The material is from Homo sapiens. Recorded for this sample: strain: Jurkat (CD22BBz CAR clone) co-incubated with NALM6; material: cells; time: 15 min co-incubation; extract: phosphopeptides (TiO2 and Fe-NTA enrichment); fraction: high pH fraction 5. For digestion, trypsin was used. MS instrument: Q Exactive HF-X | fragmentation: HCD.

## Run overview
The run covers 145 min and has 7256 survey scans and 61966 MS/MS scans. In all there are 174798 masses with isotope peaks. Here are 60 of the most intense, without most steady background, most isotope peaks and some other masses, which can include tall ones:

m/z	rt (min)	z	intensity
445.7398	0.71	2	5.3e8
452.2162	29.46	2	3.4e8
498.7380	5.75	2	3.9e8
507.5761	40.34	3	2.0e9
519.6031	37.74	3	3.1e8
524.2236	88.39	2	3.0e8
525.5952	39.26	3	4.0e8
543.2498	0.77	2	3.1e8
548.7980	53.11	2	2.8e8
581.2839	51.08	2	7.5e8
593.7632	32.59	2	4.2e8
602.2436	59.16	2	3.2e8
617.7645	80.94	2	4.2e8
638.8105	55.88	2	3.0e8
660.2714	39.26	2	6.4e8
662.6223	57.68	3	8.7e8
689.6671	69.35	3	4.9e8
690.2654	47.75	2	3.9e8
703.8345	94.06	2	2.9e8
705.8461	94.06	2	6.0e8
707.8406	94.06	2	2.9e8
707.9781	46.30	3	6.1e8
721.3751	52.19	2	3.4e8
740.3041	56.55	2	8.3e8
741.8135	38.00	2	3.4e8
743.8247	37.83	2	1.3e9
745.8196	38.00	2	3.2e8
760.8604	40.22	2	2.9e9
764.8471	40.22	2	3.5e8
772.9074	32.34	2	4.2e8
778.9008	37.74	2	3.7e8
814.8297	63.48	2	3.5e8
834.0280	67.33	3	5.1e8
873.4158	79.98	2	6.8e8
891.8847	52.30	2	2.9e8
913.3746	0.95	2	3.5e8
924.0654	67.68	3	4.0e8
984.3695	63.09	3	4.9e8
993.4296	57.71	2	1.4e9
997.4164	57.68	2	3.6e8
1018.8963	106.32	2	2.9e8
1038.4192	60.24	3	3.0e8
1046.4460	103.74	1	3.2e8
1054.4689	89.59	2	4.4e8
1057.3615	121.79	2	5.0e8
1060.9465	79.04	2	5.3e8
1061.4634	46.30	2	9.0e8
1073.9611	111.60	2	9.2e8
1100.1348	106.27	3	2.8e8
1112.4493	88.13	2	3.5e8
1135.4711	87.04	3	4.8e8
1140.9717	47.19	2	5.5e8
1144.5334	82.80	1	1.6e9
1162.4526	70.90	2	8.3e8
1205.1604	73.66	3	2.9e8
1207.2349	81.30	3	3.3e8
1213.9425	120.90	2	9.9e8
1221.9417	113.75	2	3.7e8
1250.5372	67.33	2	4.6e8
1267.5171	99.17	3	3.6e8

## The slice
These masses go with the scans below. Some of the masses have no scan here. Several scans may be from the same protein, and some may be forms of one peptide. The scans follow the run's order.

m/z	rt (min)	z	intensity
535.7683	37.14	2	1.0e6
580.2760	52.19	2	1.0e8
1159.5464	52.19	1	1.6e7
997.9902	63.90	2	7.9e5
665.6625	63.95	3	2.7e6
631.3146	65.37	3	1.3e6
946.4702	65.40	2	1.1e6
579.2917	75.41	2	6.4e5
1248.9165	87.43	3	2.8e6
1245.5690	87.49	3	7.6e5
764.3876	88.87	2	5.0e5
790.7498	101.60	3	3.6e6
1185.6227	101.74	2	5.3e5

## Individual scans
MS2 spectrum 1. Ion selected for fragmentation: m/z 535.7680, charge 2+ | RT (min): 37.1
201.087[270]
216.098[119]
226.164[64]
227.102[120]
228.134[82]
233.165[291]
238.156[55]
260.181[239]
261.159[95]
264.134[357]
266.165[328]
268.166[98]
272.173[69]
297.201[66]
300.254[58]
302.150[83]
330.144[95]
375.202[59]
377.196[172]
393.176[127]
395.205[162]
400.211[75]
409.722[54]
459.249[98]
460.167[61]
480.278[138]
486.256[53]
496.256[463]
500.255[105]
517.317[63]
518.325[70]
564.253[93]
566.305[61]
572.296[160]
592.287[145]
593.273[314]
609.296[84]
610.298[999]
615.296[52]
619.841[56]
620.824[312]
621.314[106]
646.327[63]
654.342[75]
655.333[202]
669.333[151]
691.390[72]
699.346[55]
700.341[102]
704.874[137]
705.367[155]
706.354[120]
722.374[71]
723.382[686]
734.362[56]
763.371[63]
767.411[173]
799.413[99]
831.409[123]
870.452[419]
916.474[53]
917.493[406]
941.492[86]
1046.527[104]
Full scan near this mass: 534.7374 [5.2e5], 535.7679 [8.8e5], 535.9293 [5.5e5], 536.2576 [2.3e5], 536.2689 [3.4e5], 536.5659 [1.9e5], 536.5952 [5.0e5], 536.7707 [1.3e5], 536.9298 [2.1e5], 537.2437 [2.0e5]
Rank 1: EAFLNTEDK(+4)
How sure: firm, 99%
Identified fragments: 201.087 [b2], 216.098 [int(NT)], 228.134 [int(LN)], 233.165 [int(FL-CO)], 261.159 [int(FL)], 266.165 [y2], 330.144 [b3-H2O], 375.202 [int(FLN)], 377.196 [y3-H2O], 395.205 [y3], 460.167 [int(NTED)], 496.256 [y4], 592.287 [y5-H2O], 593.273 [y5-NH3], 610.298 [y5], 705.367 [y6-H2O], 706.354 [y6-NH3], 723.382 [y6], 870.452 [y7], 941.492 [y8]

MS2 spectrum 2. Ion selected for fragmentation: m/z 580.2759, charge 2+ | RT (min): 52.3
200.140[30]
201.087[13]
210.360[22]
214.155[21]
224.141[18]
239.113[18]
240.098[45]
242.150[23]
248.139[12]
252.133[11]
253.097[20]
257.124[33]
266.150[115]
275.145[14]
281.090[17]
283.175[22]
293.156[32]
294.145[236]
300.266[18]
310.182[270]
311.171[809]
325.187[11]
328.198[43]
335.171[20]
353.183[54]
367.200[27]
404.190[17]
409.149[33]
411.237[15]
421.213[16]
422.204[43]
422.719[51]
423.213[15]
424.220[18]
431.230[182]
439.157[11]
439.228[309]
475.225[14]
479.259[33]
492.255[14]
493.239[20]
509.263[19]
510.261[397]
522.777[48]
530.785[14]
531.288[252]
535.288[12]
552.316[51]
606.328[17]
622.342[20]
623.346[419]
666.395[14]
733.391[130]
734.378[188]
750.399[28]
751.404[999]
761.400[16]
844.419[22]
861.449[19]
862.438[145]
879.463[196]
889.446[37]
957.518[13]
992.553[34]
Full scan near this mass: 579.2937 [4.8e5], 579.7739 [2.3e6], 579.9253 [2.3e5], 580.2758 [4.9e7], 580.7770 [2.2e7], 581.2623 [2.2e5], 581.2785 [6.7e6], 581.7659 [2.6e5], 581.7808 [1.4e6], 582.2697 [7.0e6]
Rank 1: S(ph)LQQLAEER(+6)
How sure: firm, 99%
Identified fragments: 201.087 [int(AE)], 214.155 [int(LQ-CO)], 242.150 [int(LQ)], 253.097 [a2], 257.124 [int(QQ)], 281.090 [b2], 293.156 [y2-NH3], 310.182 [y2], 311.171 [b3-H3PO4], 367.200 [y6-H2O 2+], 409.149 [b3], 421.213 [y3-H2O], 431.230 [y7-H2O 2+], 439.228 [y3], 492.255 [y4-H2O], 493.239 [y4-NH3], 510.261 [y4], 531.288 [precursor-H3PO4 2+], 552.316 [b5-H3PO4], 623.346 [y5], 733.391 [y6-H2O], 734.378 [y6-NH3], 751.404 [y6], 861.449 [y7-H2O], 862.438 [y7-NH3], 879.463 [y7], 992.553 [y8]

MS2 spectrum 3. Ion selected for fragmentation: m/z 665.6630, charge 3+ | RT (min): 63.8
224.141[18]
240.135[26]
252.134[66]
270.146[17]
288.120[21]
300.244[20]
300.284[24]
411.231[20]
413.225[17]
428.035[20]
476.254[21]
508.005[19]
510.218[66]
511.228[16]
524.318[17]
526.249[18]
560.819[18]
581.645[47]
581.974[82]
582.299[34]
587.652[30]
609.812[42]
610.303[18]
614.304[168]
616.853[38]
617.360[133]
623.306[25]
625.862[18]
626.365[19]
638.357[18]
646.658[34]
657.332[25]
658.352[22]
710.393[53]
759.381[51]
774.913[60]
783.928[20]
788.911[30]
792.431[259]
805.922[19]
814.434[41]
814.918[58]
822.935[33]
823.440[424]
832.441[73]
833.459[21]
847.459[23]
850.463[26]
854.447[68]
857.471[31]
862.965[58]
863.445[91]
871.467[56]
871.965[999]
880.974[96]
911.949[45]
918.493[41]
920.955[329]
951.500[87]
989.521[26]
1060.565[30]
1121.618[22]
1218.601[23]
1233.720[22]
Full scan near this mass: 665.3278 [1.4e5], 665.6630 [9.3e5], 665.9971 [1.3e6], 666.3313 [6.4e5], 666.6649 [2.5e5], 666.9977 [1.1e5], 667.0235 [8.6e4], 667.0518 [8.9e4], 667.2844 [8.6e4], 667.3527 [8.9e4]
Rank 1: GPPPEADLPR(+6)S(ph)PGNLTER(+6)
How sure: firm, 99%
Identified fragments: 224.141 [a3], 252.134 [b3], 411.231 [y3], 510.218 [int(PPEAD)], 524.318 [y4], 526.249 [int(PEADL)], 560.819 [y10-H3PO4 2+], 609.812 [y10 2+], 614.304 [y16 3+], 617.360 [y11-H3PO4 2+], 623.306 [int(PPEADL)], 638.357 [y5], 646.658 [y17 3+], 710.393 [y13-H3PO4 2+], 759.381 [y13 2+], 774.913 [y14-H3PO4 2+], 792.431 [y7], 823.440 [y15-H3PO4 2+], 871.965 [y16-H3PO4 2+], 911.949 [y16-H2O 2+], 920.955 [y16 2+], 1218.601 [y10], 1233.720 [y11-H3PO4]

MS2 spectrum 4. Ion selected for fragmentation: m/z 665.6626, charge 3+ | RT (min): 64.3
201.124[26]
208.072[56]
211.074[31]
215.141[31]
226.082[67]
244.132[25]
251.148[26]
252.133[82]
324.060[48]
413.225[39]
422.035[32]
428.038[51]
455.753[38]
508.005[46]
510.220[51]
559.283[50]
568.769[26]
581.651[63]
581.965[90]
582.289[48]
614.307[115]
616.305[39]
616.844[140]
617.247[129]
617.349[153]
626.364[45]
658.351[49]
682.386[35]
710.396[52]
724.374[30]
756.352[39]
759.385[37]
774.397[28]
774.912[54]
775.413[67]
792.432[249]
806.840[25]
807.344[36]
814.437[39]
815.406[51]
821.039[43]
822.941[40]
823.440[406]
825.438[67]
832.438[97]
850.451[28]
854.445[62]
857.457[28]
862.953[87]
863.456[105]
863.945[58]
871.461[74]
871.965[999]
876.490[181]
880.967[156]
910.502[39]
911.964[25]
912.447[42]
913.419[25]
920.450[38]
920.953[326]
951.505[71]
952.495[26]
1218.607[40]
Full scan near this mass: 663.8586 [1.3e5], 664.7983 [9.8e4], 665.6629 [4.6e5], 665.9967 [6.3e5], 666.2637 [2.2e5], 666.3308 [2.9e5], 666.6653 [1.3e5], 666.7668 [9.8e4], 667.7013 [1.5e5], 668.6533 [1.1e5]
Same precursor as scan 3. Recurring here: that scan's b3, y7, y10, y13 2+, y16 2+ and y16 3+.
Rank 1: GPPPEADLPR(+6)S(ph)PGNLTER(+6)
How sure: good, 90%
Identified fragments: 215.141 [int(LT)], 252.133 [b3], 510.220 [int(PPEAD)], 614.307 [y16 3+], 617.349 [y11-H3PO4 2+], 710.396 [y13-H3PO4 2+], 759.385 [y13 2+], 774.912 [y14-H3PO4 2+], 775.413 [y7-NH3], 792.432 [y7], 823.440 [y15-H3PO4 2+], 871.965 [y16-H3PO4 2+], 911.964 [y16-H2O 2+], 912.447 [y16-NH3 2+], 920.953 [y16 2+], 1218.607 [y10]

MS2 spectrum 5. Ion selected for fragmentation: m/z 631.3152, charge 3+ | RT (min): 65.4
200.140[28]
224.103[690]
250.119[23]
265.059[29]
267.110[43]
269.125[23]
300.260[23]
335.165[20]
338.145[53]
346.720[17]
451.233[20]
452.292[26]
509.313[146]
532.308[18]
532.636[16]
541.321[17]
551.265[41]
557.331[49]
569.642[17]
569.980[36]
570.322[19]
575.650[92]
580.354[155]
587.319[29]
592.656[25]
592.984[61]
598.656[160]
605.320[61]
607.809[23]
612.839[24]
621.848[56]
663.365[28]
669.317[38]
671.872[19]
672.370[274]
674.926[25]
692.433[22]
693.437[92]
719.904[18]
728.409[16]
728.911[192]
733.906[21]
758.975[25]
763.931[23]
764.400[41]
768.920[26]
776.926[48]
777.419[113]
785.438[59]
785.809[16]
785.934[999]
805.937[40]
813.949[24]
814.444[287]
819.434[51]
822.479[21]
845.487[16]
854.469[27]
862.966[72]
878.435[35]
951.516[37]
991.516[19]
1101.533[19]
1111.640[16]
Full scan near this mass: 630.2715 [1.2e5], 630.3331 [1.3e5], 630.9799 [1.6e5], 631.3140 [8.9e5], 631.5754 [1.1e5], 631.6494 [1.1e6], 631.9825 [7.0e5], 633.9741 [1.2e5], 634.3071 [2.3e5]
Rank 1: S(ph)PGNLTER(+6)EELAGSLAR(+6)
How sure: firm, 99%
Identified fragments: 224.103 [b3-H3PO4], 265.059 [b2], 269.125 [int(PGN)], 338.145 [b4-H3PO4], 451.233 [b5-H3PO4], 452.292 [y4], 509.313 [y5], 551.265 [b10-H3PO4 2+], 557.331 [y10 2+], 575.650 [y16 3+], 580.354 [y6], 598.656 [precursor-H3PO4 3+], 607.809 [b11-H3PO4 2+], 612.839 [y11-H2O 2+], 621.848 [y11 2+], 663.365 [y12-H2O 2+], 672.370 [y12 2+], 693.437 [y7], 719.904 [y13-H2O 2+], 728.911 [y13 2+], 776.926 [y14-H2O 2+], 777.419 [y14-NH3 2+], 785.934 [y14 2+], 805.937 [y15-NH3 2+], 814.444 [y15 2+], 822.479 [y8], 862.966 [y16 2+], 951.516 [y9], 1101.533 [b10-H3PO4]

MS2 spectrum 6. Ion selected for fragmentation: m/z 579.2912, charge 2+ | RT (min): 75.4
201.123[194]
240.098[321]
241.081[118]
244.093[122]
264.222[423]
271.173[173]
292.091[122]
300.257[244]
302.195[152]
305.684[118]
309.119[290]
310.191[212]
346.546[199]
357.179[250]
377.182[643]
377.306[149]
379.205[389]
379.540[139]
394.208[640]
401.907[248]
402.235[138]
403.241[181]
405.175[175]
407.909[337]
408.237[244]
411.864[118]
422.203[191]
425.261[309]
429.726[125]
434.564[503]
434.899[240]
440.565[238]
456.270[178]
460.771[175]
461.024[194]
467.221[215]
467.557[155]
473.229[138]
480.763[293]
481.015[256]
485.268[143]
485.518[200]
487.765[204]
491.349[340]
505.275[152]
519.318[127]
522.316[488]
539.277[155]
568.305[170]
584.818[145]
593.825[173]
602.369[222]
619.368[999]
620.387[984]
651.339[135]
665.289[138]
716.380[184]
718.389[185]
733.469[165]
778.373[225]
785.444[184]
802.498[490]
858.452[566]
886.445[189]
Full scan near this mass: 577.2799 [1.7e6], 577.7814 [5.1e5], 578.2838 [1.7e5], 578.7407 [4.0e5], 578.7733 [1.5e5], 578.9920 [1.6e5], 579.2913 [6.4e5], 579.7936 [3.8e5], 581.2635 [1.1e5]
Rank 1: EQS(ph)LENLIK(+4)
How sure: firm, 99%
Identified fragments: 240.098 [b2-H2O], 241.081 [b2-NH3], 264.222 [y2], 377.306 [y3], 491.349 [y4], 620.387 [y5], 733.469 [y6], 802.498 [y7-H3PO4]

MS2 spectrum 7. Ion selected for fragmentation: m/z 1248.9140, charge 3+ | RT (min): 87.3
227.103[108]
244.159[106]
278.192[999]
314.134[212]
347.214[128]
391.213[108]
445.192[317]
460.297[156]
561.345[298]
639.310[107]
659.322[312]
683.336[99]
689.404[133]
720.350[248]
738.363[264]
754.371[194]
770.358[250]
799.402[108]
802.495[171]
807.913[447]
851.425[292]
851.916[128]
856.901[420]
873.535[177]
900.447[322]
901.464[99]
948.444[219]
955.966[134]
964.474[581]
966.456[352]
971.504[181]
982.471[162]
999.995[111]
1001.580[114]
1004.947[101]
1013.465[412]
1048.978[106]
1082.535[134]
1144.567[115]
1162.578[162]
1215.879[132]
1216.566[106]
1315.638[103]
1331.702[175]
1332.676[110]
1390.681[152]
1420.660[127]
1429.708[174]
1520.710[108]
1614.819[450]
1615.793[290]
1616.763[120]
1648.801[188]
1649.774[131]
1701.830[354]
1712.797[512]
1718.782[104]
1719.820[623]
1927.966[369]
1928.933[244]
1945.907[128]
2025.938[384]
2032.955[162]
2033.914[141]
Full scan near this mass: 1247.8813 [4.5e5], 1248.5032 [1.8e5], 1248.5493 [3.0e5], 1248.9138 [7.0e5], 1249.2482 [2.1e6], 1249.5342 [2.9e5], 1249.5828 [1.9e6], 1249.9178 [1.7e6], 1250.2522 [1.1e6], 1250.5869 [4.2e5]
Rank 1: EK(+4)EPSYPMPVQETQAPESPGENSEQALQTLS(ph)PR(+6)
How sure: firm, 99%
Identified fragments: 227.103 [int(EP)], 244.159 [b2-H2O], 278.192 [y2], 314.134 [int(EPS)], 347.214 [y3-H3PO4], 391.213 [b3], 445.192 [y3], 460.297 [y4-H3PO4], 561.345 [y5-H3PO4], 659.322 [y5], 683.336 [int(PVQETQ)], 689.404 [y6-H3PO4], 720.350 [b6-H2O], 738.363 [b6], 770.358 [y6-NH3], 802.495 [y7-H3PO4], 807.913 [y15-H3PO4 2+], 856.901 [y15 2+], 948.444 [b8-H2O], 966.456 [b8], 971.504 [y8], 999.995 [y19-H3PO4 2+], 1001.580 [y9-H3PO4], 1004.947 [y18-NH3 2+], 1013.465 [y18 2+], 1048.978 [y19 2+], 1082.535 [y9-NH3], 1144.567 [b10-H2O], 1162.578 [b10], 1315.638 [y11], 1331.702 [y12-H3PO4], 1614.819 [y15-H3PO4], 1712.797 [y15], 1719.820 [b15], 1945.907 [b17], 2025.938 [y18], 2032.955 [b18]

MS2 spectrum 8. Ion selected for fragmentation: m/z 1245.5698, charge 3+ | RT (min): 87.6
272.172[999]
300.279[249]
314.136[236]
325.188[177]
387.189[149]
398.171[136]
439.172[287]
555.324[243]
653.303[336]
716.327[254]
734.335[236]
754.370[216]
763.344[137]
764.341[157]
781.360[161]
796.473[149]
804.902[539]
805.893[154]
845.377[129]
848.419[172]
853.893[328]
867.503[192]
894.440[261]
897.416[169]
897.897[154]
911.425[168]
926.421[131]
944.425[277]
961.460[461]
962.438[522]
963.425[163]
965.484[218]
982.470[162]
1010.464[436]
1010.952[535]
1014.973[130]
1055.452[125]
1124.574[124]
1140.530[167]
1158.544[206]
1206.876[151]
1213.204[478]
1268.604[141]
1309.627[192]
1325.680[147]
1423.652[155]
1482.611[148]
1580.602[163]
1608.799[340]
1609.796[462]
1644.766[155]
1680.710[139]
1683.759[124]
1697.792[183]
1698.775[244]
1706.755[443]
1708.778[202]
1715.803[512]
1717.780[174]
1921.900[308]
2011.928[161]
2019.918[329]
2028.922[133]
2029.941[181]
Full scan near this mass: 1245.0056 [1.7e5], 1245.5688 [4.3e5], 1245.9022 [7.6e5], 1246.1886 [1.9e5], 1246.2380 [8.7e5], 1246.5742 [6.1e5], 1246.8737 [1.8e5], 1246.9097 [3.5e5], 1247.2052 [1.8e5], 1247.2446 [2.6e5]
Rank 1: EKEPSYPMPVQETQAPESPGENSEQALQTLS(ph)PR
How sure: firm, 99%
Identified fragments: 272.172 [y2], 314.136 [int(EPS)], 325.188 [int(PVQ)], 387.189 [b3], 398.171 [int(PGEN)], 439.172 [y3], 555.324 [y5-H3PO4], 653.303 [y5], 716.327 [b6-H2O], 734.335 [b6], 763.344 [y6-H2O], 764.341 [y6-NH3], 781.360 [y6], 796.473 [y7-H3PO4], 804.902 [y15-H3PO4 2+], 845.377 [y15-NH3 2+], 848.419 [y16-H3PO4 2+], 853.893 [y15 2+], 867.503 [y8-H3PO4], 894.440 [y7], 897.416 [y16 2+], 944.425 [b8-H2O], 961.460 [y18-H3PO4 2+], 962.438 [b8], 965.484 [y8], 1010.464 [y18 2+], 1014.973 [b18 2+], 1140.530 [b10-H2O], 1158.544 [b10], 1268.604 [b11-H2O], 1309.627 [y11], 1325.680 [y12-H3PO4], 1423.652 [y12], 1608.799 [y15-H3PO4], 1609.796 [y15-H3PO4 isotope], 1644.766 [b14], 1697.792 [b15-H2O], 1698.775 [b15-NH3], 1706.755 [y15], 1715.803 [b15], 1921.900 [y18-H3PO4], 2011.928 [b18-NH3], 2019.918 [y18], 2028.922 [b18], 2029.941 [b18 isotope]

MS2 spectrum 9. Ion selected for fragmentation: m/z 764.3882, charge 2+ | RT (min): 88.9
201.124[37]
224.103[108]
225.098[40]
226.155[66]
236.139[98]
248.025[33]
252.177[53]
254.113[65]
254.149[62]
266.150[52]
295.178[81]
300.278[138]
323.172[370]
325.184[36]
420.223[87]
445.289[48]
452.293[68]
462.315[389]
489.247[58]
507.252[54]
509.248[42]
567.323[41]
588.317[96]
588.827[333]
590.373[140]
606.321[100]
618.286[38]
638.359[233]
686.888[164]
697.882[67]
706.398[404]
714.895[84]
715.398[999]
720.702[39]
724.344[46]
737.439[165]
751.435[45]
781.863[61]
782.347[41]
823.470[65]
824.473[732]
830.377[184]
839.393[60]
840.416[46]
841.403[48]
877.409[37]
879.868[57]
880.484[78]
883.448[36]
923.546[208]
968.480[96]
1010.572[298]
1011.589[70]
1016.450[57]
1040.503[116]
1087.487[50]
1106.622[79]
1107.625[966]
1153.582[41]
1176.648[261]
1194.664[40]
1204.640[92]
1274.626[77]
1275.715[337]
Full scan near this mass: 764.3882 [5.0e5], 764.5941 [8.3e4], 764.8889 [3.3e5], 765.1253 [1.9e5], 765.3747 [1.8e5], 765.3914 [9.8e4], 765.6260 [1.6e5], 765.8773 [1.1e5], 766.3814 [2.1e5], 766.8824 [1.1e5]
Rank 1: GPVS(ph)PSVSFQPLAR(+6)
How sure: firm, 99%
Identified fragments: 226.155 [a3], 236.139 [b3-H2O], 252.177 [y2], 254.149 [b3], 323.172 [b4-H3PO4], 420.223 [b5-H3PO4], 445.289 [y4-NH3], 462.315 [y4], 507.252 [b6-H3PO4], 588.827 [y11-H3PO4 2+], 590.373 [y5], 606.321 [b7-H3PO4], 638.359 [y12-H3PO4 2+], 686.888 [y13-H3PO4 2+], 715.398 [precursor-H3PO4 2+], 737.439 [y6], 824.473 [y7], 923.546 [y8], 968.480 [b10-H3PO4], 1010.572 [y9], 1107.625 [y10], 1176.648 [y11-H3PO4], 1274.626 [y11], 1275.715 [y12-H3PO4]

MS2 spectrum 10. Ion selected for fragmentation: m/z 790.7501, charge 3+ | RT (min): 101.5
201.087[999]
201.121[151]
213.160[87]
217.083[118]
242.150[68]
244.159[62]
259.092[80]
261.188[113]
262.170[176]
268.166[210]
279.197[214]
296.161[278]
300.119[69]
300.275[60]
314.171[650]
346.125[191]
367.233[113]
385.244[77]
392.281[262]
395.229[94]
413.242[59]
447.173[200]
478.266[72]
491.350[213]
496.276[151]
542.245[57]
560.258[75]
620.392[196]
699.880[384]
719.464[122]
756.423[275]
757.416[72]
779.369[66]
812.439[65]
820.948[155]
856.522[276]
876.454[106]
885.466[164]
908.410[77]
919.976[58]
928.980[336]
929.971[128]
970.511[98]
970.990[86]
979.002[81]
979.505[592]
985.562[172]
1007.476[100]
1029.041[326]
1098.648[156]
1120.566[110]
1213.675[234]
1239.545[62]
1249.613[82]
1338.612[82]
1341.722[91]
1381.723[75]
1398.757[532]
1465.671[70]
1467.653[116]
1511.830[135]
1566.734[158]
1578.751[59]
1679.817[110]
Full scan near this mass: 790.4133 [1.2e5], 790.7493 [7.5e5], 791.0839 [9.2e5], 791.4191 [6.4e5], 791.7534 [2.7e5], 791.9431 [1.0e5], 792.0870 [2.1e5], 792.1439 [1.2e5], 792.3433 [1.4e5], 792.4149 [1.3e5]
Rank 1: EAIVTSEELGQDLEHVEVLQK(+4)
How sure: firm, 99%
Identified fragments: 201.087 [b2], 213.160 [int(IV)], 217.083 [int(SE)], 242.150 [int(LQ)], 259.092 [int(EE)], 261.188 [y2-H2O], 262.170 [y2-NH3], 279.197 [y2], 296.161 [b3-H2O], 314.171 [b3], 346.125 [int(SEE)], 385.244 [a4], 392.281 [y3], 395.229 [b4-H2O], 413.242 [b4], 447.173 [int(TSEE)], 491.350 [y4], 496.276 [b5-H2O], 620.392 [y5], 699.880 [y12 2+], 719.464 [y6], 756.423 [y13 2+], 812.439 [y14-NH3 2+], 820.948 [y14 2+], 856.522 [y7], 876.454 [y15-H2O 2+], 885.466 [y15 2+], 919.976 [y16-H2O 2+], 928.980 [y16 2+], 970.990 [y17-NH3 2+], 979.505 [y17 2+], 985.562 [y8], 1029.041 [y18 2+], 1098.648 [y9], 1213.675 [y10], 1341.722 [y11], 1381.723 [y12-NH3], 1398.757 [y12], 1511.830 [y13]

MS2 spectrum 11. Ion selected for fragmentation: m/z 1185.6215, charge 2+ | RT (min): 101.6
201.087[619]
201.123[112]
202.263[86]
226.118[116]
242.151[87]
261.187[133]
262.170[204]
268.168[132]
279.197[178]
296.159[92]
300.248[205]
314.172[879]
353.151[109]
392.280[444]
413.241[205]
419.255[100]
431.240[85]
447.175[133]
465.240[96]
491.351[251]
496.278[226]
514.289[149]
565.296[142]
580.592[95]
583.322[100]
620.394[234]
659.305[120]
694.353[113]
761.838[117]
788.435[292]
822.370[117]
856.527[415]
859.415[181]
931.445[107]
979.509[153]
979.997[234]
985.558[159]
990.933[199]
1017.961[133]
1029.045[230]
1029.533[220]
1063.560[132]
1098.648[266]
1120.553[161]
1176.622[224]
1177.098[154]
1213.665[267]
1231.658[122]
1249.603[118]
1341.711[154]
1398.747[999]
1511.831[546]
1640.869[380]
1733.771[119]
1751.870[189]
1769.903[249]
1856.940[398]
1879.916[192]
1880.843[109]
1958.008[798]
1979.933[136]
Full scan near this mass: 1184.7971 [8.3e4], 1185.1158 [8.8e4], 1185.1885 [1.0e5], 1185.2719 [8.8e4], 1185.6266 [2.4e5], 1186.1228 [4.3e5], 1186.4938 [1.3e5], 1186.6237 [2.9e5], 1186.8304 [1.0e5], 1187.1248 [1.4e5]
The same neutral mass as scan 10, in a different charge state and at about the same time. Shared peaks include scan 10's y8, y9, y10, y11, y12, y13, y17 2+ and y18 2+.
Rank 1: EAIVTSEELGQDLEHVEVLQK(+4)
How sure: firm, 99%
Identified fragments: 201.087 [b2], 201.123 [int(VT)], 242.151 [int(LQ)], 261.187 [y2-H2O], 262.170 [y2-NH3], 279.197 [y2], 296.159 [b3-H2O], 314.172 [b3], 392.280 [y3], 413.241 [b4], 447.175 [int(TSEE)], 491.351 [y4], 496.278 [b5-H2O], 514.289 [b5], 620.394 [y5], 856.527 [y7], 859.415 [b8], 931.445 [b17-H2O 2+], 979.509 [y17 2+], 985.558 [y8], 1029.045 [y18 2+], 1098.648 [y9], 1176.622 [precursor-H2O 2+], 1177.098 [precursor-NH3 2+], 1213.665 [y10], 1341.711 [y11], 1398.747 [y12], 1511.831 [y13], 1640.869 [y14], 1769.903 [y15], 1856.940 [y16], 1879.916 [b17], 1958.008 [y17]

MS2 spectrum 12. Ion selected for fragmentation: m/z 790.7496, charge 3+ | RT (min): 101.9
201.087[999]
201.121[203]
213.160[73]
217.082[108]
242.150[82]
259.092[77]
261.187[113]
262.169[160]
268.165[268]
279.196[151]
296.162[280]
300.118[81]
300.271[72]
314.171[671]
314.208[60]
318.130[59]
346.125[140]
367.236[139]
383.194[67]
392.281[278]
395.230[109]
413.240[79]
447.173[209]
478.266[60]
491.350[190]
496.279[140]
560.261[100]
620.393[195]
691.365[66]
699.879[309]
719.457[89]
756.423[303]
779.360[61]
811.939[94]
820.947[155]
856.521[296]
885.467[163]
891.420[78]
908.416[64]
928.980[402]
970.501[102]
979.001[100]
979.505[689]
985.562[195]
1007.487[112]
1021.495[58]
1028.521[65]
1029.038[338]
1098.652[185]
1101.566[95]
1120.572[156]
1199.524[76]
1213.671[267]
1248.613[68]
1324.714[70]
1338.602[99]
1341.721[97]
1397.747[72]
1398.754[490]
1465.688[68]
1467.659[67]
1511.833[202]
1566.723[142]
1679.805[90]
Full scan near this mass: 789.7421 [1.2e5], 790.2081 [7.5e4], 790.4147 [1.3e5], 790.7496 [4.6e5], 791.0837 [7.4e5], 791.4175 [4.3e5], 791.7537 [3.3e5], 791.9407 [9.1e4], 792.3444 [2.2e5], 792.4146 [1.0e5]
Same neutral mass as scan 11, in a different charge state and at about the same time. Shared peaks include scan 11's y8, y9, y10, y11, y12, y13, y17 2+ and y18 2+.
Rank 1: EAIVTSEELGQDLEHVEVLQK(+4)
How sure: firm, 99%
Identified fragments: 201.087 [b2], 213.160 [int(IV)], 217.082 [int(SE)], 242.150 [int(LQ)], 259.092 [int(EE)], 261.187 [y2-H2O], 262.169 [y2-NH3], 279.196 [y2], 296.162 [b3-H2O], 300.118 [int(TSE-H2O)], 314.171 [b3], 314.208 [int(IVT)], 318.130 [int(TSE)], 346.125 [int(SEE)], 392.281 [y3], 395.230 [b4-H2O], 413.240 [b4], 447.173 [int(TSEE)], 491.350 [y4], 496.279 [b5-H2O], 620.393 [y5], 691.365 [y12-NH3 2+], 699.879 [y12 2+], 719.457 [y6], 756.423 [y13 2+], 811.939 [y14-H2O 2+], 820.947 [y14 2+], 856.521 [y7], 885.467 [y15 2+], 928.980 [y16 2+], 970.501 [y17-H2O 2+], 979.505 [y17 2+], 985.562 [y8], 1029.038 [y18 2+], 1098.652 [y9], 1213.671 [y10], 1324.714 [y11-NH3], 1341.721 [y11], 1398.754 [y12], 1511.833 [y13]

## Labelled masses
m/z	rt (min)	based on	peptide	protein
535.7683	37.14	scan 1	EAFLNTEDK(+4)	SPTAN1
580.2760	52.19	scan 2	S(ph)LQQLAEER(+6)	SPTAN1
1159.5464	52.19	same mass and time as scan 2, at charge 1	S(ph)LQQLAEER(+6)	SPTAN1
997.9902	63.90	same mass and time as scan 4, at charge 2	GPPPEADLPR(+6)S(ph)PGNLTER(+6)	SHARPIN
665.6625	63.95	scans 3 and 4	GPPPEADLPR(+6)S(ph)PGNLTER(+6)	SHARPIN
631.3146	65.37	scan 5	S(ph)PGNLTER(+6)EELAGSLAR(+6)	SHARPIN
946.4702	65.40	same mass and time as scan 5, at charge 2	S(ph)PGNLTER(+6)EELAGSLAR(+6)	SHARPIN
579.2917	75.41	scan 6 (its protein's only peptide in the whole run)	EQS(ph)LENLIK(+4)	DPH5 (rests on one peptide)
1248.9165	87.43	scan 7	EK(+4)EPSYPMPVQETQAPESPGENSEQALQTLS(ph)PR(+6)	MAVS
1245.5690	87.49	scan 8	EKEPSYPMPVQETQAPESPGENSEQALQTLS(ph)PR	MAVS
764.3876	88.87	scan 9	GPVS(ph)PSVSFQPLAR(+6)	MAVS
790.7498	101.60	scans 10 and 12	EAIVTSEELGQDLEHVEVLQK(+4)	SPTAN1
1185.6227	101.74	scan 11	EAIVTSEELGQDLEHVEVLQK(+4)	SPTAN1

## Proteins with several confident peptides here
- Scans 1, 2, 10, 11 and 12: 3 peptides of Spectrin alpha chain, non-erythrocytic 1 (SPTAN1, Q13813). These scans cover residues 169-189, 1217-1225 and 1465-1473 of its 2472 residues.
- Scans 3, 4 and 5: 2 peptides of Sharpin (SHARPIN, Q9H0F6). These scans cover residues 155-181 of its 387 residues.
- Scans 7, 8 and 9: 2 peptides of Mitochondrial antiviral-signaling protein (MAVS, Q7Z434). These scans cover residues 135-167 and 219-232 of its 540 residues.